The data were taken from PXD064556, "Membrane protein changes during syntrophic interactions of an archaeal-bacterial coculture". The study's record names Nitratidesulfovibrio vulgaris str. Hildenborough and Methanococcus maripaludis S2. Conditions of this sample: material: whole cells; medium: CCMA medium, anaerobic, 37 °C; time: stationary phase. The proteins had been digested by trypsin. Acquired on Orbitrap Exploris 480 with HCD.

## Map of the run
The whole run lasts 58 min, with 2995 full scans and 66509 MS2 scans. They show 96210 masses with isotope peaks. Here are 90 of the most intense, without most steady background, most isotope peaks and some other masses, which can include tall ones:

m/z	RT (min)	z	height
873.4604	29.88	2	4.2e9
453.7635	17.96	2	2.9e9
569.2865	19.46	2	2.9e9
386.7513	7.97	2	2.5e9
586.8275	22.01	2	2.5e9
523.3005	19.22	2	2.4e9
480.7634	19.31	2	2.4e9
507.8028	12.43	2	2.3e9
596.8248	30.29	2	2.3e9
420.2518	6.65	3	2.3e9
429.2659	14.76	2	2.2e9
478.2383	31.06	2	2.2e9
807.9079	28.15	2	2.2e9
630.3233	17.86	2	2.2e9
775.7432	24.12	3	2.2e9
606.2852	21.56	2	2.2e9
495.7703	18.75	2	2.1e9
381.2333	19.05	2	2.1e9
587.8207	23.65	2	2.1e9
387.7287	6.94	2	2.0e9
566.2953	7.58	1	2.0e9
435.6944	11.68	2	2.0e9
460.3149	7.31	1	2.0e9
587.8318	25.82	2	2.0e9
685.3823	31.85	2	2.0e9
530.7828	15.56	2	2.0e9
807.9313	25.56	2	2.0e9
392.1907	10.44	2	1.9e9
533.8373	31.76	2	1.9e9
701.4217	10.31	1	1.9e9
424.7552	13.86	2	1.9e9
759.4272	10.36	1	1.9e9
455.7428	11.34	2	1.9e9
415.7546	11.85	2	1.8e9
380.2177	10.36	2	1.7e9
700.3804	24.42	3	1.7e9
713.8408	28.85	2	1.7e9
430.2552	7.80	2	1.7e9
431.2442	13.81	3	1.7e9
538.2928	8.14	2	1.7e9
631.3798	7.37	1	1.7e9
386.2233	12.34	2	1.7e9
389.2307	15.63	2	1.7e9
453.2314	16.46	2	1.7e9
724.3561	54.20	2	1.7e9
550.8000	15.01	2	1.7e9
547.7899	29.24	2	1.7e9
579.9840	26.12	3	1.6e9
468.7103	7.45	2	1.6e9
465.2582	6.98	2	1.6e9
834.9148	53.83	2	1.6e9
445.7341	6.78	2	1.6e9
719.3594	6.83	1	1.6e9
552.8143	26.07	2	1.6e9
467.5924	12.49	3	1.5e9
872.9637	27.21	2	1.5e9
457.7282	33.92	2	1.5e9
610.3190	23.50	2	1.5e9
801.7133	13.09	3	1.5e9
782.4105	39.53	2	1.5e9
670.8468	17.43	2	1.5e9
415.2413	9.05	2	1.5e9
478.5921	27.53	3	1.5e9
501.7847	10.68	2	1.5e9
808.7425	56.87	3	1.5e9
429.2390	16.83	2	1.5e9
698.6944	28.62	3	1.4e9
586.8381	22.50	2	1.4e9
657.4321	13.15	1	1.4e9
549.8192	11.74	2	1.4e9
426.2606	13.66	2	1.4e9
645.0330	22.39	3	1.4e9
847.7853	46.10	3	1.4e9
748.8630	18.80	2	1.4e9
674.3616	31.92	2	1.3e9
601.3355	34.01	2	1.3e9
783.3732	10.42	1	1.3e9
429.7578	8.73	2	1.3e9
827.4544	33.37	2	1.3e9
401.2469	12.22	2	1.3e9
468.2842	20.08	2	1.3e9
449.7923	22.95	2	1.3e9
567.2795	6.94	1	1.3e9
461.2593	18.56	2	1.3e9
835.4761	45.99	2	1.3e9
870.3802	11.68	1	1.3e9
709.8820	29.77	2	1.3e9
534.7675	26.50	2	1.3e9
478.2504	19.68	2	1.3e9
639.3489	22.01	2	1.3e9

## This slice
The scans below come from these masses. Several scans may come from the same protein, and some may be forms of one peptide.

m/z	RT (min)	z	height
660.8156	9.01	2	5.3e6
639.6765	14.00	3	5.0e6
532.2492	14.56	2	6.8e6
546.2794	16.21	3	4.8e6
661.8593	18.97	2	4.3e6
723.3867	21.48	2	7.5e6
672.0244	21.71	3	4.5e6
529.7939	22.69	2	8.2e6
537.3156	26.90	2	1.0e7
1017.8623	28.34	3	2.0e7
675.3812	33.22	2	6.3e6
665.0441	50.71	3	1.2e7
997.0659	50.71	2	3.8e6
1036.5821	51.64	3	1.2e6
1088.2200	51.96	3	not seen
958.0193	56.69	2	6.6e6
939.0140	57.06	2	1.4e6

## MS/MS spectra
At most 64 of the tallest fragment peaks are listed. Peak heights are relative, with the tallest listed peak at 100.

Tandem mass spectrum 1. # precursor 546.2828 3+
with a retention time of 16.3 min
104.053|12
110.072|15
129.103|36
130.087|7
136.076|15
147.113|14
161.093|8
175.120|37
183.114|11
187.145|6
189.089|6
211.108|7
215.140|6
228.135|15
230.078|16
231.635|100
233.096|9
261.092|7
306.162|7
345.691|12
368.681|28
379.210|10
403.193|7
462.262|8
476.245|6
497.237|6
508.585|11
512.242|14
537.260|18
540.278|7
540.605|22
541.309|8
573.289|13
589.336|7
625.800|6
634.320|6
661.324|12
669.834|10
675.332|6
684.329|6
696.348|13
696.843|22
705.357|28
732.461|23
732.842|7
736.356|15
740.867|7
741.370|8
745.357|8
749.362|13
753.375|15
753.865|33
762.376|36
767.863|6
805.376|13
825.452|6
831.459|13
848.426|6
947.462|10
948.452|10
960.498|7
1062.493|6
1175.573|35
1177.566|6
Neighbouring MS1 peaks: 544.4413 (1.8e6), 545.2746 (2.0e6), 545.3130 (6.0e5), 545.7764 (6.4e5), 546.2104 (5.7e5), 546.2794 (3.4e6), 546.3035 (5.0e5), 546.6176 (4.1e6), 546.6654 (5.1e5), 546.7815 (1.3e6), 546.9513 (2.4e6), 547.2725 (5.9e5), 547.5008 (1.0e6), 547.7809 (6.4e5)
Peptide candidates:
1) LNAAYREEIDMRR - very high
Source protein: histidine kinase (Dvul_0613, A0A0H3A5N1, Nitratidesulfovibrio vulgaris)
Fragment assignments: immonium M 104.053; immonium Y 136.076; y1 175.120; b2-17 211.108; b2 228.135; y3^2+ 231.635; y5^2+ 345.691; y3 462.262; y12^3+ 508.585; p-18^3+ 540.278; p-17^3+ 540.605; y9-17^2+ 625.800; y9^2+ 634.320; y10-17^2+ 661.324; y10^2+ 669.834; y11-18^2+ 696.348; y11-17^2+ 696.843; y11^2+ 705.357; y12-18^2+ 753.375; y12-17^2+ 753.865; y12^2+ 762.376; b8 947.462; y7 948.452; b10 1175.573

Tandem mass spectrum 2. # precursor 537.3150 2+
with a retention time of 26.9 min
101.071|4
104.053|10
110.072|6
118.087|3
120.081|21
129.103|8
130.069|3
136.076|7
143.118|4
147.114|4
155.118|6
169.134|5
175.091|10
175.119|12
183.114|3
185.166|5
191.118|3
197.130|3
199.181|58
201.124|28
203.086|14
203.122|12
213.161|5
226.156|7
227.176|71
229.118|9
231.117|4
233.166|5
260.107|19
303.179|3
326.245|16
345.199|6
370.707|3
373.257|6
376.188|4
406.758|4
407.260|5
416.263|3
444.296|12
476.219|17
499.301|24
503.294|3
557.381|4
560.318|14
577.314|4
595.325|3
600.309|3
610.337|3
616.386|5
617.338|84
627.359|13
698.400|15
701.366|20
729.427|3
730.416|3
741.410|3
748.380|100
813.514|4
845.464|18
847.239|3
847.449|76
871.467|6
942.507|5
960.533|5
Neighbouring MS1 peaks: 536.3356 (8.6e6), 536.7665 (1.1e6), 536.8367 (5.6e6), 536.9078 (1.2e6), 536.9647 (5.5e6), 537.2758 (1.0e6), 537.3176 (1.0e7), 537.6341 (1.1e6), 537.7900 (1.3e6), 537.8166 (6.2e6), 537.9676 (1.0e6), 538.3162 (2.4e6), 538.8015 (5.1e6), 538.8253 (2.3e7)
Peptide candidates:
1) LLVMGGSLGAR - very high
Source protein: UDP-N-acetylglucosamine--N-acetylmuramyl-(pentapeptide) pyrophosphoryl-undecaprenol N-acetylglucosamine transferase (murG, Q728U8, Nitratidesulfovibrio vulgaris)
Fragment assignments: immonium M 104.053; y1 175.119; internal SL-18 183.114; internal LV-28 185.166; a2 199.181; internal SL 201.124; internal VM-28 203.122; internal LV 213.161; b2 227.176; internal VM 231.117; y3 303.179; b3 326.245; y4 416.263; y5 503.294; y6 560.318; y7-17 600.309; y7 617.338; y8 748.380; y9 847.449; y10 960.533
Likely also present: IGHSLSLGDGDLAVVR, 3+, precursor 536.96. Ions: y3 373.257; y4 444.296; y5 557.381; b6 595.325; y7 729.427

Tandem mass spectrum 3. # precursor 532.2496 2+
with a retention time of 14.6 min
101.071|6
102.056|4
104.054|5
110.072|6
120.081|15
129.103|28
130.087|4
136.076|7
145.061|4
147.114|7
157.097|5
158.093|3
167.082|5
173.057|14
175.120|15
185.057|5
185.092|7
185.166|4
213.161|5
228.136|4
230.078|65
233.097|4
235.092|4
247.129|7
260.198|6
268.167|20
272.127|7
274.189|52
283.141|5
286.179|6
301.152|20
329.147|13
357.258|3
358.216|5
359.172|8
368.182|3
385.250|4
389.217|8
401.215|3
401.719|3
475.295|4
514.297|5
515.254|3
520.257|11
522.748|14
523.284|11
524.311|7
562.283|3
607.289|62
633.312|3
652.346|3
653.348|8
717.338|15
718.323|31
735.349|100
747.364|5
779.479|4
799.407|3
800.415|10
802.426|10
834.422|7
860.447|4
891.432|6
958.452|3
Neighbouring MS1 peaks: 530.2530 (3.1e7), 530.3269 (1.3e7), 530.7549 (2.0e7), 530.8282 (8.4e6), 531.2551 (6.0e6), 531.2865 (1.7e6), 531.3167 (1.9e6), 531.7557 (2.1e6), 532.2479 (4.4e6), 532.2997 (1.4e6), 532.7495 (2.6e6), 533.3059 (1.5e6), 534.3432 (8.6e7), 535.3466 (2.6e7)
Peptide candidates:
1) DGGVQSMDVR - very high
Source protein: histidine kinase (Dvul_0613, A0A0H3A5N1, Nitratidesulfovibrio vulgaris)
Fragment assignments: immonium Q 101.071; immonium M 104.054; internal GV-28 129.103; a2 145.061; internal GV 157.097; y1-17 158.093; b2 173.057; y1 175.120; internal VQ 228.136; b3 230.078; y2 274.189; a4 301.152; b4 329.147; y6-18^2+ 359.172; y6^2+ 368.182; y3 389.217; y4 520.257; y5 607.289; y6-18 717.338; y6-17 718.323; y6 735.349; y7 834.422; y8 891.432

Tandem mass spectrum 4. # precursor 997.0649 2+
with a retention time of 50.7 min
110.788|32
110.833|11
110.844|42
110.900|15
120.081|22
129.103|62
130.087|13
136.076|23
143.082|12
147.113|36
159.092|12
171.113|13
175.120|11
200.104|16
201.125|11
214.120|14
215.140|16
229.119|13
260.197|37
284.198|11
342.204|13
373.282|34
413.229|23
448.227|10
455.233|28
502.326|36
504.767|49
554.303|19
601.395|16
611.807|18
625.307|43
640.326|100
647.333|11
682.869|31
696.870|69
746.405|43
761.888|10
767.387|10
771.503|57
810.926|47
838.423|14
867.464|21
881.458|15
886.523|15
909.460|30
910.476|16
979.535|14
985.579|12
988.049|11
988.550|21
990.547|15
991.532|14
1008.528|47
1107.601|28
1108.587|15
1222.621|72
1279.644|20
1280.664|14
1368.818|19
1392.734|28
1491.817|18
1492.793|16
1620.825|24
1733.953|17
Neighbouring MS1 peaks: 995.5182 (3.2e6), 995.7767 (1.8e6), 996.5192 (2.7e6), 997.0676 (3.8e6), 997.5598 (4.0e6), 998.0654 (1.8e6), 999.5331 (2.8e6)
Peptide candidates:
1) AQGRPDAAAAVVDGLVELLK - very high
Source protein: UDP-N-acetylglucosamine--N-acetylmuramyl-(pentapeptide) pyrophosphoryl-undecaprenol N-acetylglucosamine transferase (murG, Q728U8, Nitratidesulfovibrio vulgaris)
Fragment assignments: y1-18 129.103; y1-17 130.087; internal AA 143.082; y1 147.113; internal AV 171.113; b2 200.104; internal VE-28 201.125; internal AAA 214.120; internal VE 229.119; y2 260.197; internal LVE 342.204; y3 373.282; b4 413.229; b10^2+ 455.233; y4 502.326; b11^2+ 504.767; b12^2+ 554.303; y5 601.395; b13^2+ 611.807; b6 625.307; b14^2+ 640.326; b15^2+ 696.870; b16^2+ 746.405; b8 767.387; y7 771.503; b17^2+ 810.926; b9 838.423; b18^2+ 867.464; a10 881.458; y8 886.523; b10 909.460; p-18^2+ 988.049; p-17^2+ 988.550; b11 1008.528; b12 1107.601; b13 1222.621; b14 1279.644; y14 1368.818; b15 1392.734; b16 1491.817; b17 1620.825; b18 1733.953

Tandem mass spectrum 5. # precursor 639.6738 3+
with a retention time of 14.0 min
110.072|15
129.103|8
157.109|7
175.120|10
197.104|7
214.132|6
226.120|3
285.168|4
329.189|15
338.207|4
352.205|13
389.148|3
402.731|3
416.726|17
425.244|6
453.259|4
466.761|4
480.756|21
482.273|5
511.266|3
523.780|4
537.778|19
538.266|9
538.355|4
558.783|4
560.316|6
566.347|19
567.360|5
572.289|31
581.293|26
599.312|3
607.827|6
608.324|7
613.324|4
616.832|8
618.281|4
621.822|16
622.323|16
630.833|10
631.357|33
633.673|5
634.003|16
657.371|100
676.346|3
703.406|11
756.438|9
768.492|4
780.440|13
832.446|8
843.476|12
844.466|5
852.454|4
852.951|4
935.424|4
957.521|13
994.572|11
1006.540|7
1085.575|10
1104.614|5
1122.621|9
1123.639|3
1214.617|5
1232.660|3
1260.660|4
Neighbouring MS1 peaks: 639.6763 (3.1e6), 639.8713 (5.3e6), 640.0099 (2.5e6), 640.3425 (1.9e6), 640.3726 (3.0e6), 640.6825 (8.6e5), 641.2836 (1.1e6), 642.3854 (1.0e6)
Peptide candidates:
1) GRPAAIHEQNSVPGLTNR - very high
Source protein: UDP-N-acetylglucosamine--N-acetylmuramyl-(pentapeptide) pyrophosphoryl-undecaprenol N-acetylglucosamine transferase (murG, Q728U8, Nitratidesulfovibrio vulgaris)
Fragment assignments: immonium H 110.072; y1-18 157.109; y1 175.120; b2-17 197.104; b2 214.132; y6^2+ 329.189; b7^2+ 352.205; b8^2+ 416.726; b5 453.259; b9^2+ 480.756; b10^2+ 537.778; y5 560.316; b6 566.347; b11-18^2+ 572.289; b11^2+ 581.293; b12-18^2+ 621.822; b12-17^2+ 622.323; b12^2+ 630.833; p-18^3+ 633.673; p-17^3+ 634.003; y6 657.371; y12^2+ 676.346; b7 703.406; y7 756.438; b8 832.446; y8 843.476; y16^2+ 852.454; y16^2+ iso1 852.951; y9 957.521; y10 1085.575; y11 1214.617; a12 1232.660; b12 1260.660

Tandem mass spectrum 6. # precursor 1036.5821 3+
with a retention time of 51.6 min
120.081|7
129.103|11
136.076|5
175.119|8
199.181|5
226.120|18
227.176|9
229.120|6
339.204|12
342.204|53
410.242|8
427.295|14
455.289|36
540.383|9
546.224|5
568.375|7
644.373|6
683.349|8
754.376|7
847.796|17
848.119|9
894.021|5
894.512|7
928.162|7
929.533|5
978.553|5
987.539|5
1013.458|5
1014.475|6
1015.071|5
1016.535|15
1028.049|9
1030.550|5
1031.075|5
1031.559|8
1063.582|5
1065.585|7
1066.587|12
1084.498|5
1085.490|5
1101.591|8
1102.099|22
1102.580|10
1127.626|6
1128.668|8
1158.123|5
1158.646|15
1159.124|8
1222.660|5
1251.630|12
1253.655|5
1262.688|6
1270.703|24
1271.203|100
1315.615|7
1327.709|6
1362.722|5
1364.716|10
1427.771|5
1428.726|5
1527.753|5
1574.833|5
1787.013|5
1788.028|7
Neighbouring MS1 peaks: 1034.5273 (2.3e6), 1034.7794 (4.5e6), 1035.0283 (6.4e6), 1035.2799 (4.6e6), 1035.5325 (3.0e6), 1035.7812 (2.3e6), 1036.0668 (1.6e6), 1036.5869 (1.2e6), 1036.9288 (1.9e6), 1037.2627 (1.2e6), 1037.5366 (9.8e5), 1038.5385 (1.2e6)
Peptide candidates:
1) LLDLLPQIAASDAPVLILGESGTGKELFAR - high
Source protein: Sigma-54 dependent transcriptional regulator (DVU_2106, Q72A91, Nitratidesulfovibrio vulgaris)
Fragment assignments: immonium F 120.081; y1 175.119; a2 199.181; b2 227.176; internal LPQ 339.204; b3 342.204; internal PQIA 410.242; a4 427.295; b4 455.289; b5 568.375; y17^2+ 894.021; y18^2+ 929.533; y9 978.553; y20^2+ 1030.550; y10 1065.585; y22^2+ 1101.591; y23^2+ 1158.123; y12 1251.630; y25^2+ 1270.703; y13 1364.716; y17 1787.013; y17 iso1 1788.028

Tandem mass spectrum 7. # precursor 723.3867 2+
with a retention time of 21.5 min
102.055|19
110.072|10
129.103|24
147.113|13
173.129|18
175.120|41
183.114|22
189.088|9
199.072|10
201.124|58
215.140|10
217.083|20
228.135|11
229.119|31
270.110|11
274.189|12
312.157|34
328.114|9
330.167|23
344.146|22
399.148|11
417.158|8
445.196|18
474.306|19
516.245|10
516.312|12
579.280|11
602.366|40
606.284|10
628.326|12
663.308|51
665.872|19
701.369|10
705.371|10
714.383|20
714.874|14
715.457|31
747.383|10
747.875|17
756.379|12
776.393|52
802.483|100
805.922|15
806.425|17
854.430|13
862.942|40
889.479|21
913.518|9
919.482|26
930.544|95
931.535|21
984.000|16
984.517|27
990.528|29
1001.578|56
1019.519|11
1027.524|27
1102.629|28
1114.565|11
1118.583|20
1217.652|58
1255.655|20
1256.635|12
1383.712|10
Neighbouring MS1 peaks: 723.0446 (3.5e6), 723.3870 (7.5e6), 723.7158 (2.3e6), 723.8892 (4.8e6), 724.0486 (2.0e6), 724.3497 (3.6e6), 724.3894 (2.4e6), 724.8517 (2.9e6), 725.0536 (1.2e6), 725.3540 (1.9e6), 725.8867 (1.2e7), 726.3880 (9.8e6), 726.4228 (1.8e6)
Peptide candidates:
1) VEDTAQSIQTVVR - very high
Source protein: histidine kinase (Dvul_0613, A0A0H3A5N1, Nitratidesulfovibrio vulgaris)
Fragment assignments: immonium E 102.055; y1 175.120; internal DT-28 189.088; internal DT-18 199.072; a2 201.124; internal DT 217.083; b2 229.119; y2 274.189; b3 344.146; b4 445.196; y4 474.306; y5 602.366; p-18^2+ 714.383; p-17^2+ 714.874; y6 715.457; y7 802.483; y8-17 913.518; y8 930.544; y9 1001.578; y10 1102.629; y11 1217.652
Likely also present: LSEINVQQHQTILGSQSER, 3+, precursor 723.05. Ions: b3 330.167; y5 606.284; y6 663.308; y7 776.393; y8 889.479; y9 990.528; y10 1118.583; y12 1383.712

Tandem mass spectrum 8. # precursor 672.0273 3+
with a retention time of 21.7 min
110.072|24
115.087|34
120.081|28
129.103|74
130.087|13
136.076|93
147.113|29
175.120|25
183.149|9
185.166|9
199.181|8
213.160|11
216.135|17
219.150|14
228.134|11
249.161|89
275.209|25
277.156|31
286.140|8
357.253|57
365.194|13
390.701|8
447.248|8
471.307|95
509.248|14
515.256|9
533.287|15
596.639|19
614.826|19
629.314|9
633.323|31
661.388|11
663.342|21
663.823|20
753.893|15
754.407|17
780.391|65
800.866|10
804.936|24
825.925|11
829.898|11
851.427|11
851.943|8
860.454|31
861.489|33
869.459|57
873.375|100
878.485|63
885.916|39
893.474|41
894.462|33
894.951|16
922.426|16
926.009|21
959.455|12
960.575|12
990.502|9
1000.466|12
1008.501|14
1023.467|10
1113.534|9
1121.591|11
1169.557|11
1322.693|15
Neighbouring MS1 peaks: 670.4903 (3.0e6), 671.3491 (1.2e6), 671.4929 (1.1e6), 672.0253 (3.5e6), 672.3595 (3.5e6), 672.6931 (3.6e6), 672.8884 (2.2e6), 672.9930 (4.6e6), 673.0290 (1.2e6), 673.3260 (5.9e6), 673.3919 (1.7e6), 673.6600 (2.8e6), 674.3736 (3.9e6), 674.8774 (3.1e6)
Peptide candidates:
1) YLETGKGTGTLLFNEDKK - very high
Source protein: Uncharacterized protein (MMP0048, Q6M169, Methanococcus maripaludis)
Fragment assignments: immonium F 120.081; y1-18 129.103; y1-17 130.087; immonium Y 136.076; y1 147.113; a2 249.161; y2 275.209; b2 277.156; y6^2+ 390.701; y7^2+ 447.248; y5 633.323; y14^2+ 754.407; y6 780.391; y15^2+ 804.936; y16-18^2+ 860.454; y16^2+ 869.459; y7 893.474; y17^2+ 926.009; b10-18 990.502; b10 1008.501; b11 1121.591; y12 1322.693

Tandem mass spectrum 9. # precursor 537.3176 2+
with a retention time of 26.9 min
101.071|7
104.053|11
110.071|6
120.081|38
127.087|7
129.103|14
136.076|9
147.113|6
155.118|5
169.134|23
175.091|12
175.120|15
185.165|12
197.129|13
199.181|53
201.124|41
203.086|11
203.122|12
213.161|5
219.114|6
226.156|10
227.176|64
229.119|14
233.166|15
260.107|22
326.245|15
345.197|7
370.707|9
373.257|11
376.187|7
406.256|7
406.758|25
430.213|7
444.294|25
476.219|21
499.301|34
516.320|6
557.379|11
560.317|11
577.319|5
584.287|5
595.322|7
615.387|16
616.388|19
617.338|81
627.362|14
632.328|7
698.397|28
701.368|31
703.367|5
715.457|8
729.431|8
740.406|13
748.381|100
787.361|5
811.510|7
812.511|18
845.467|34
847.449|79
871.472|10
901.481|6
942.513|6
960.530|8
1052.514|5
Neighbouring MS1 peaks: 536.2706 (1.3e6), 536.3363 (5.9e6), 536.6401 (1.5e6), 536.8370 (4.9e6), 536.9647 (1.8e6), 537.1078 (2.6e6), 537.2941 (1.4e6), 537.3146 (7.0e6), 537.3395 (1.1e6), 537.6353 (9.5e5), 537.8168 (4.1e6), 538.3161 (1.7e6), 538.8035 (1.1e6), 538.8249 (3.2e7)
Same precursor as scan 2 and at about the same time. Recurring here: scan 2's b2, b3, y1, y6, y7, y8, y9 and y10.
Peptide candidates:
1) LLVMGGSLGAR - high
Source protein: UDP-N-acetylglucosamine--N-acetylmuramyl-(pentapeptide) pyrophosphoryl-undecaprenol N-acetylglucosamine transferase (murG, Q728U8, Nitratidesulfovibrio vulgaris)
Fragment assignments: immonium M 104.053; y1 175.120; a2 199.181; b2 227.176; b3 326.245; y6 560.317; y7 617.338; y8 748.381; y9 847.449; y10 960.530
Likely also present: IGHSLSLGDGDLAVVR, 3+, precursor 536.96. Ions: y3 373.257; y4 444.294; y5 557.379; b6 595.322; y7 729.431; y9 901.481

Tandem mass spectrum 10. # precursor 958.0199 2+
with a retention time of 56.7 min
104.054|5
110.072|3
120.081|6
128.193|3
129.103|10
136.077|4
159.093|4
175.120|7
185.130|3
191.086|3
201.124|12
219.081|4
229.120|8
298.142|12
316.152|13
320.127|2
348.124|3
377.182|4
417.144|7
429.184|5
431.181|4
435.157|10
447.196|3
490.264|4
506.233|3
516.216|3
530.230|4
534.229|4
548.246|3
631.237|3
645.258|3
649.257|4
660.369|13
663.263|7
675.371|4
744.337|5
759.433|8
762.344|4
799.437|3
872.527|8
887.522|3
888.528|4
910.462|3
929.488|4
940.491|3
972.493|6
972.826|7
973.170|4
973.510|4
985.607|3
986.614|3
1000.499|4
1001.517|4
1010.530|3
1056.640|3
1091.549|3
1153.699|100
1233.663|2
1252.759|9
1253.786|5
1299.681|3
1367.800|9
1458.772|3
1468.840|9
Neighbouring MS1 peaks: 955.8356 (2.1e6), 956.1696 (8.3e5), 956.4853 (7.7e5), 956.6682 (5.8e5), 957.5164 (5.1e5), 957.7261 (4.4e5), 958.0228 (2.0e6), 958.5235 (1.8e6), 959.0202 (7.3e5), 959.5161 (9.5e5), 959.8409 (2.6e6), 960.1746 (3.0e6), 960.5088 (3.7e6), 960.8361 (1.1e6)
Peptide candidates:
1) DISMTDVPALLVGLLSDR - very high
Source protein: UDP-N-acetylglucosamine--N-acetylmuramyl-(pentapeptide) pyrophosphoryl-undecaprenol N-acetylglucosamine transferase (murG, Q728U8, Nitratidesulfovibrio vulgaris)
Fragment assignments: immonium M 104.054; y1 175.120; internal AL 185.130; internal SM-28 191.086; a2 201.124; internal SM 219.081; b2 229.120; b3-18 298.142; b3 316.152; internal SMT 320.127; internal MTD 348.124; y3 377.182; b4-18 429.184; internal SMTD 435.157; b4 447.196; y4 490.264; b5-18 530.230; b5 548.246; b6-18 645.258; y6 660.369; b6 663.263; b7-18 744.337; y7 759.433; b7 762.344; y8 872.527; y9 985.607; y9 iso1 986.614; y10 1056.640; y11 1153.699; y12 1252.759; y13 1367.800; y14 1468.840

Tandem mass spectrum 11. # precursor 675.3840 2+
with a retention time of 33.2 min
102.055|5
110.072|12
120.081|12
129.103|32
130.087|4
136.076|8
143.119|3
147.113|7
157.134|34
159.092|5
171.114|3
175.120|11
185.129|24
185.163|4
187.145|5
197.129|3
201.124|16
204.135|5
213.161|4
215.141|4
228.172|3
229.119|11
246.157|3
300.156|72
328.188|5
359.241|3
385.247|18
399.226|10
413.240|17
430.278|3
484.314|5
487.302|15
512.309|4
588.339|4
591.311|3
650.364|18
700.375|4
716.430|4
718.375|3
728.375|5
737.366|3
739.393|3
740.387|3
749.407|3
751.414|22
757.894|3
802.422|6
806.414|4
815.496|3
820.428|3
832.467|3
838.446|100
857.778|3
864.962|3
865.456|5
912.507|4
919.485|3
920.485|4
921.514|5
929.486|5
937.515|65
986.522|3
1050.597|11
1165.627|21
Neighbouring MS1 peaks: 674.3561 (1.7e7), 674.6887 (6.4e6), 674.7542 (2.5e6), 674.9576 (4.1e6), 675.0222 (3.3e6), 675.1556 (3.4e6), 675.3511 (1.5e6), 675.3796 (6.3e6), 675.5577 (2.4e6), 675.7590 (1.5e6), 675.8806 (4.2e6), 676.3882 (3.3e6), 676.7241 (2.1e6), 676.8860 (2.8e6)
Peptide candidates:
1) ALDIVSTYGALAR - high
Source protein: histidine kinase (Dvul_0613, A0A0H3A5N1, Nitratidesulfovibrio vulgaris)
Fragment assignments: immonium Y 136.076; a2 157.134; y1 175.120; b2 185.129; internal LD-28 201.124; internal IV 213.161; internal LD 229.119; y2 246.157; b3 300.156; internal DIV 328.188; y3 359.241; a4 385.247; b4 413.240; y4 430.278; a5 484.314; y5 487.302; b5 512.309; y6 650.364; y7 751.414; y8-18 820.428; y8 838.446; b9 920.485; y9 937.515; y10 1050.597; y11 1165.627

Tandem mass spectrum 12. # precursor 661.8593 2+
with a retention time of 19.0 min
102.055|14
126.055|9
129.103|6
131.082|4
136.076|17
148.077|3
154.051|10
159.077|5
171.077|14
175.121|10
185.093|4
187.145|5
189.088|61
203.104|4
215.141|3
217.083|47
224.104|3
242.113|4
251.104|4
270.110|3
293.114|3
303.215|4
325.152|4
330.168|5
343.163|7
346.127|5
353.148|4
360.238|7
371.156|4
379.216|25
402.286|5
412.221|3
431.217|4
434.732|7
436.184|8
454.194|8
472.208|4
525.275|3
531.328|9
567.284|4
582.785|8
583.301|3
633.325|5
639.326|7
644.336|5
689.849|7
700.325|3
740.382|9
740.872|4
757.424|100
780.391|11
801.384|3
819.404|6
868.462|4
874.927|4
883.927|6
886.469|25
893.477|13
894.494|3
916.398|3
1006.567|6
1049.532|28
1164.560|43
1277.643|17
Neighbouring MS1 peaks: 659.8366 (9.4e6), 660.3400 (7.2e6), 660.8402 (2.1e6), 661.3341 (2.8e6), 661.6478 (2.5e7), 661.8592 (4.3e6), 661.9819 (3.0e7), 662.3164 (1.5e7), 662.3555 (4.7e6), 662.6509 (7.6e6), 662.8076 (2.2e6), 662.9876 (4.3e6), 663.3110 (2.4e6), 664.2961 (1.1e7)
Relative to scan 8, this peptide measures about 691.36 Da lighter. The peaks in common include scan 8's y5, y6 and y7.
Peptide candidates:
1) GTGTLLFNEDKK - high
Source protein: Uncharacterized protein (MMP0048, Q6M169, Methanococcus maripaludis)
Fragment assignments: immonium E 102.055; y1-18 129.103; a2 131.082; b2 159.077; b5-18 412.221; y5 633.325; y6 780.391; y7 893.477; y8 1006.567
Likely also present: SEEGTTTLDYEPEEVKR, 3+, precursor 661.65. Ions: y1 175.121; b2 217.083; y2 303.215; b3 346.127; y3 402.286; y4 531.328; y6 757.424; y7 886.469; y8 1049.532; y9 1164.560; y10 1277.643

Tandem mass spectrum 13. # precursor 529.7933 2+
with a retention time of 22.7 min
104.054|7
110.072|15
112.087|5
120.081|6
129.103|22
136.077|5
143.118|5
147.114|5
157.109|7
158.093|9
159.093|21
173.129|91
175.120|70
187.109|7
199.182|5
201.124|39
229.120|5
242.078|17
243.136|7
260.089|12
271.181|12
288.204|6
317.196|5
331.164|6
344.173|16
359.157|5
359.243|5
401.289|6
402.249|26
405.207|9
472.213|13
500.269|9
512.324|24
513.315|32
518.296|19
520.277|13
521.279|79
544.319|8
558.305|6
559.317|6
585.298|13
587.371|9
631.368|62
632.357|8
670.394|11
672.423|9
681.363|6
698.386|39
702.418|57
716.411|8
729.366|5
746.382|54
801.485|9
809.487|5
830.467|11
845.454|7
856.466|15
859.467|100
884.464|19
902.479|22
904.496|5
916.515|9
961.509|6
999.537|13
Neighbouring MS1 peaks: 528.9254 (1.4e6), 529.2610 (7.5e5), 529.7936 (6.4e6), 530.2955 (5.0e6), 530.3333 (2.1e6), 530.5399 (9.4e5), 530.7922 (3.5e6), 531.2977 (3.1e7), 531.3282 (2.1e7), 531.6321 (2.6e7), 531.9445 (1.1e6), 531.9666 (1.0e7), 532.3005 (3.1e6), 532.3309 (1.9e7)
Peptide candidates:
1) RGEELLWR - very high
Source protein: histidine kinase (Dvul_0613, A0A0H3A5N1, Nitratidesulfovibrio vulgaris)
Fragment assignments: immonium R-17 112.087; y1-18 157.109; y1-17 158.093; immonium W 159.093; y1 175.120; y2-17 344.173; b4 472.213; p-17^2+ 521.279; b5 585.298; y4 587.371; a6 670.394; b6-17 681.363; b6 698.386; y5 716.411; y6 845.454; a7 856.466; b7 884.464; y7 902.479

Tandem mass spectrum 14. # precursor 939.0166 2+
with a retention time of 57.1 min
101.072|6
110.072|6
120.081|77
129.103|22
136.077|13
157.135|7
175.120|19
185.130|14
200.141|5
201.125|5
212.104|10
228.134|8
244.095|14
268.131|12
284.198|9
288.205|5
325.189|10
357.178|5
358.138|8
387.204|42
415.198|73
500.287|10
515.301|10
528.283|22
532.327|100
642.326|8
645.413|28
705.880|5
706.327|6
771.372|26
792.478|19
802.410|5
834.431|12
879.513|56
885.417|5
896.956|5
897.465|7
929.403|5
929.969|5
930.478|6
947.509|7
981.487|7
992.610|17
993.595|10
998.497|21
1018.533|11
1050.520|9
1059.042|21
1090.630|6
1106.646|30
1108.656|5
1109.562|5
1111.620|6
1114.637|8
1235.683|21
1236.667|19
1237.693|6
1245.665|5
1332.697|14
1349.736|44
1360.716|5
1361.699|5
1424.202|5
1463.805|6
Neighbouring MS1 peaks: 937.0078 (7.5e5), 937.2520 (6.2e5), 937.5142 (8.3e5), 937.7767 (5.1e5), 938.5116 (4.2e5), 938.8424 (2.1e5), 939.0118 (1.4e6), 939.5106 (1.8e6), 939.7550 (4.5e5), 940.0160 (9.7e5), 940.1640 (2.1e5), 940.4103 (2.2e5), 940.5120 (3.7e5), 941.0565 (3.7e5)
Peptide candidates: unassigned

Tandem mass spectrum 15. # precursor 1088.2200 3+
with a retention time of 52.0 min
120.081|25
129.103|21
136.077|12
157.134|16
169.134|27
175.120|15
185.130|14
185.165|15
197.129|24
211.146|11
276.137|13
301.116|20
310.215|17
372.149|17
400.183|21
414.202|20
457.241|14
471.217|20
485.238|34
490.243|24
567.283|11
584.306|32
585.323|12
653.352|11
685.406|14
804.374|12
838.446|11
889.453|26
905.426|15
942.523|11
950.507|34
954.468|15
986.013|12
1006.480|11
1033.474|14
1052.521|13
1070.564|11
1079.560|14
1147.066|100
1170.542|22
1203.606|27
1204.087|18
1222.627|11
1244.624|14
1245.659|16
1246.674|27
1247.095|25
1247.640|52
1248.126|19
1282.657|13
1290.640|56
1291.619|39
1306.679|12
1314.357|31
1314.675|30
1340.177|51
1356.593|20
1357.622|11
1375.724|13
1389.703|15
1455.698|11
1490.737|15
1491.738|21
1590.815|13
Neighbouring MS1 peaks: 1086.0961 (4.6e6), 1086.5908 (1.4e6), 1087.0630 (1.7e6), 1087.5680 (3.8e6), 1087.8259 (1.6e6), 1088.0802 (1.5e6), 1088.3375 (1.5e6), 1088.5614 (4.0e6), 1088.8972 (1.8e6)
Peptide candidates:
1) AINDAVVSSLPALAEAGVEVWHQTGAADWER - very high
Source protein: UDP-N-acetylglucosamine--N-acetylmuramyl-(pentapeptide) pyrophosphoryl-undecaprenol N-acetylglucosamine transferase (murG, Q728U8, Nitratidesulfovibrio vulgaris)
Fragment assignments: a2 157.134; y1 175.120; b2 185.130; internal LP 211.146; internal NDA 301.116; internal NDAV 400.183; b4 414.202; a5 457.241; b5 485.238; y3 490.243; b6-17 567.283; b6 584.306; y7 804.374; y8 905.426; y18^2+ 1006.480; y9 1033.474; y21^2+ 1147.066; y10 1170.542; y22^2+ 1203.606; y23^2+ 1247.095; y24^2+ 1290.640; y25^2+ 1340.177; y11 1356.593; y26^2+ 1389.703; y12 1455.698

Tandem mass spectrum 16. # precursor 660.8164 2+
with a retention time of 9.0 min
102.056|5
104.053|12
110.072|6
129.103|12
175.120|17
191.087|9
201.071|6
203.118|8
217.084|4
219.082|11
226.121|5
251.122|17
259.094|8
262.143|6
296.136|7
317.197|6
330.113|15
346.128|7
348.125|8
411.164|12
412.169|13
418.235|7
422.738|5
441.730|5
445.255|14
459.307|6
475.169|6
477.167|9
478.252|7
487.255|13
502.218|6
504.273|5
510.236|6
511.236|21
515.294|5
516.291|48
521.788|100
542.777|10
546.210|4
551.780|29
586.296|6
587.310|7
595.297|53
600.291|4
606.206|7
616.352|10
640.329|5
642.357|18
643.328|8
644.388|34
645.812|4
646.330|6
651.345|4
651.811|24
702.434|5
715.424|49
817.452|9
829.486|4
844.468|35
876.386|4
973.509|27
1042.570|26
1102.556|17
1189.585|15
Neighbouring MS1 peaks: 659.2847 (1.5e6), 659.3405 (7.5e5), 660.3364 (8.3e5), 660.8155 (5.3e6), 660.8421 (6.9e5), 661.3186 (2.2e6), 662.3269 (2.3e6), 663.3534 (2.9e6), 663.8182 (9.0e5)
Peptide candidates:
1) MSEEEAKAQAAR - very high
Source protein: histidine kinase (Dvul_0613, A0A0H3A5N1, Nitratidesulfovibrio vulgaris)
Fragment assignments: immonium E 102.056; immonium M 104.053; y1 175.120; a2 191.087; b2-18 201.071; internal SE 217.084; b2 219.082; internal EE 259.094; y3 317.197; b3-18 330.113; internal SEE 346.128; b3 348.125; y8^2+ 422.738; y4 445.255; internal SEEE 475.169; b4 477.167; y9-18^2+ 478.252; y9^2+ 487.255; y5 516.291; y10-18^2+ 542.777; y10^2+ 551.780; y11-18^2+ 586.296; y11^2+ 595.297; b5 606.206; y6 644.388; p-18^2+ 651.811; y7 715.424; y8 844.468; b8 876.386; y9 973.509; y10 1102.556; y11 1189.585

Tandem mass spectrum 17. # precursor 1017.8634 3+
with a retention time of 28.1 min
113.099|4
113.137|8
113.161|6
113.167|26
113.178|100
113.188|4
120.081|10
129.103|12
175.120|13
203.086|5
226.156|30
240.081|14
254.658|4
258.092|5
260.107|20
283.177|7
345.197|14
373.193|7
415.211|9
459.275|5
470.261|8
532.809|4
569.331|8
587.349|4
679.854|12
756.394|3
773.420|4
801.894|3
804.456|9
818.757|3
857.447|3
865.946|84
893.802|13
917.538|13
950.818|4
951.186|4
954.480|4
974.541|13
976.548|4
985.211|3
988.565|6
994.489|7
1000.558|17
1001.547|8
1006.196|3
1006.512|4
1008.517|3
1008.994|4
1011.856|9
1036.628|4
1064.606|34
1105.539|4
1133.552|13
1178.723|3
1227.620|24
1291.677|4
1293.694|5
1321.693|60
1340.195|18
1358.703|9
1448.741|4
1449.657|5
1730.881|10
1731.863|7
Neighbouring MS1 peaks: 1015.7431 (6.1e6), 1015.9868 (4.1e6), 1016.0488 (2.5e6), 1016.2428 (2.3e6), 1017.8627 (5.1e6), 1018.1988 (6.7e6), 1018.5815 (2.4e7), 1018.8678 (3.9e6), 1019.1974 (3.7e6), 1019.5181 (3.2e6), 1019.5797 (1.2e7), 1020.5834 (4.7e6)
Peptide candidates: not identified

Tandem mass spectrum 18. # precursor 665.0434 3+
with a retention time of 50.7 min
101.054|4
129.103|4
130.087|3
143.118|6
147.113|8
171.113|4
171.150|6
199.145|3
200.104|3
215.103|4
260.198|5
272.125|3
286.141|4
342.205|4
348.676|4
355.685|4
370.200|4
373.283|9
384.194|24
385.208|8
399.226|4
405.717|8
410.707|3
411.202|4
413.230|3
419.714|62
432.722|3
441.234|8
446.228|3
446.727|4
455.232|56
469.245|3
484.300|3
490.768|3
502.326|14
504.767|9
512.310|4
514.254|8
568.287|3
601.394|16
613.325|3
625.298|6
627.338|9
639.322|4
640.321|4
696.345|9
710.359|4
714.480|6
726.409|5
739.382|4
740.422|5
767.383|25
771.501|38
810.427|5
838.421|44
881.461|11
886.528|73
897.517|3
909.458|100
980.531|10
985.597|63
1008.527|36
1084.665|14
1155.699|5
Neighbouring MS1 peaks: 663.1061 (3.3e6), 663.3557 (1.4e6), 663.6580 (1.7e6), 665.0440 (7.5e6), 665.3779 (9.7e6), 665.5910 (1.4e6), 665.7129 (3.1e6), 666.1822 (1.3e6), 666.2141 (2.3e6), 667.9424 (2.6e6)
Same neutral mass as scan 4, in a different charge state and at about the same time. The peaks in common include scan 4's b14^2+, y1, y2, y3, y4, y5, y7 and y8.
Peptide candidates:
1) AQGRPDAAAAVVDGLVELLK - very high
Source protein: UDP-N-acetylglucosamine--N-acetylmuramyl-(pentapeptide) pyrophosphoryl-undecaprenol N-acetylglucosamine transferase (murG, Q728U8, Nitratidesulfovibrio vulgaris)
Fragment assignments: y1-18 129.103; y1-17 130.087; internal AV-28 143.118; y1 147.113; internal AV 171.113; internal VV-28 171.150; internal VV 199.145; b2 200.104; internal VD 215.103; y2 260.198; internal VDG 272.125; internal DGL 286.141; internal LVE 342.205; b7^2+ 348.676; y3 373.283; b8^2+ 384.194; internal AVVD 385.208; internal GLVE 399.226; b9-18^2+ 410.707; b9-17^2+ 411.202; b4 413.230; b9^2+ 419.714; b10-18^2+ 446.228; b10^2+ 455.232; y9-18^2+ 484.300; y4 502.326; b11^2+ 504.767; y5 601.394; b14^2+ 640.321; b7 696.345; y6 714.480; b8 767.383; y7 771.501; a9 810.427; b9 838.421; a10 881.461; y8 886.528; y18^2+ 897.517; b10 909.458; a11 980.531; y9 985.597; b11 1008.527; y10 1084.665; y11 1155.699

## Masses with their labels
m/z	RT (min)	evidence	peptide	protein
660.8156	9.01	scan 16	MSEEEAKAQAAR	histidine kinase (A0A0H3A5N1)
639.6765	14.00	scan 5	GRPAAIHEQNSVPGLTNR	murG
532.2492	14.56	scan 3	DGGVQSMDVR	histidine kinase (A0A0H3A5N1)
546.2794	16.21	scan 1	LNAAYREEIDMRR	histidine kinase (A0A0H3A5N1)
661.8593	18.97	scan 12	GTGTLLFNEDKK	Uncharacterized protein (Q6M169)
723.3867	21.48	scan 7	VEDTAQSIQTVVR	histidine kinase (A0A0H3A5N1)
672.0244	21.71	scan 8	YLETGKGTGTLLFNEDKK	Uncharacterized protein (Q6M169)
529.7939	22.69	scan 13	RGEELLWR	histidine kinase (A0A0H3A5N1)
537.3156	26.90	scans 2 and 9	LLVMGGSLGAR	murG
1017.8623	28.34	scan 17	unassigned	-
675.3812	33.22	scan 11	ALDIVSTYGALAR	histidine kinase (A0A0H3A5N1)
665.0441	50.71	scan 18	AQGRPDAAAAVVDGLVELLK	murG
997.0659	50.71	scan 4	AQGRPDAAAAVVDGLVELLK	murG
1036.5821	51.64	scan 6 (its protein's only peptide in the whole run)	LLDLLPQIAASDAPVLILGESGTGKELFAR	Sigma-54 dependent transcriptional regulator (Q72A91) (rests on one peptide)
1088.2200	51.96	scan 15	AINDAVVSSLPALAEAGVEVWHQTGAADWER	murG
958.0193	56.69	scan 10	DISMTDVPALLVGLLSDR	murG
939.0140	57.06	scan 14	unassigned	-

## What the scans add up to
- Scans 1, 3, 7, 11, 13 and 16: 6 peptides of histidine kinase (Dvul_0613, A0A0H3A5N1, Nitratidesulfovibrio vulgaris). These scans cover residues 44-56, 74-86, 90-101, 395-407 and 481-498 of its 541 residues.
- Scans 2, 4, 5, 9, 10, 15 and 18: 5 peptides of UDP-N-acetylglucosamine--N-acetylmuramyl-(pentapeptide) pyrophosphoryl-undecaprenol N-acetylglucosamine transferase (murG, Q728U8, Nitratidesulfovibrio vulgaris). These scans cover residues 115-132, 186-227, 311-328 and 340-359 of its 365 residues.
- Scans 8 and 12: 2 peptides of Uncharacterized protein (MMP0048, Q6M169, Methanococcus maripaludis). These scans cover residues 37-54 of its 90 residues.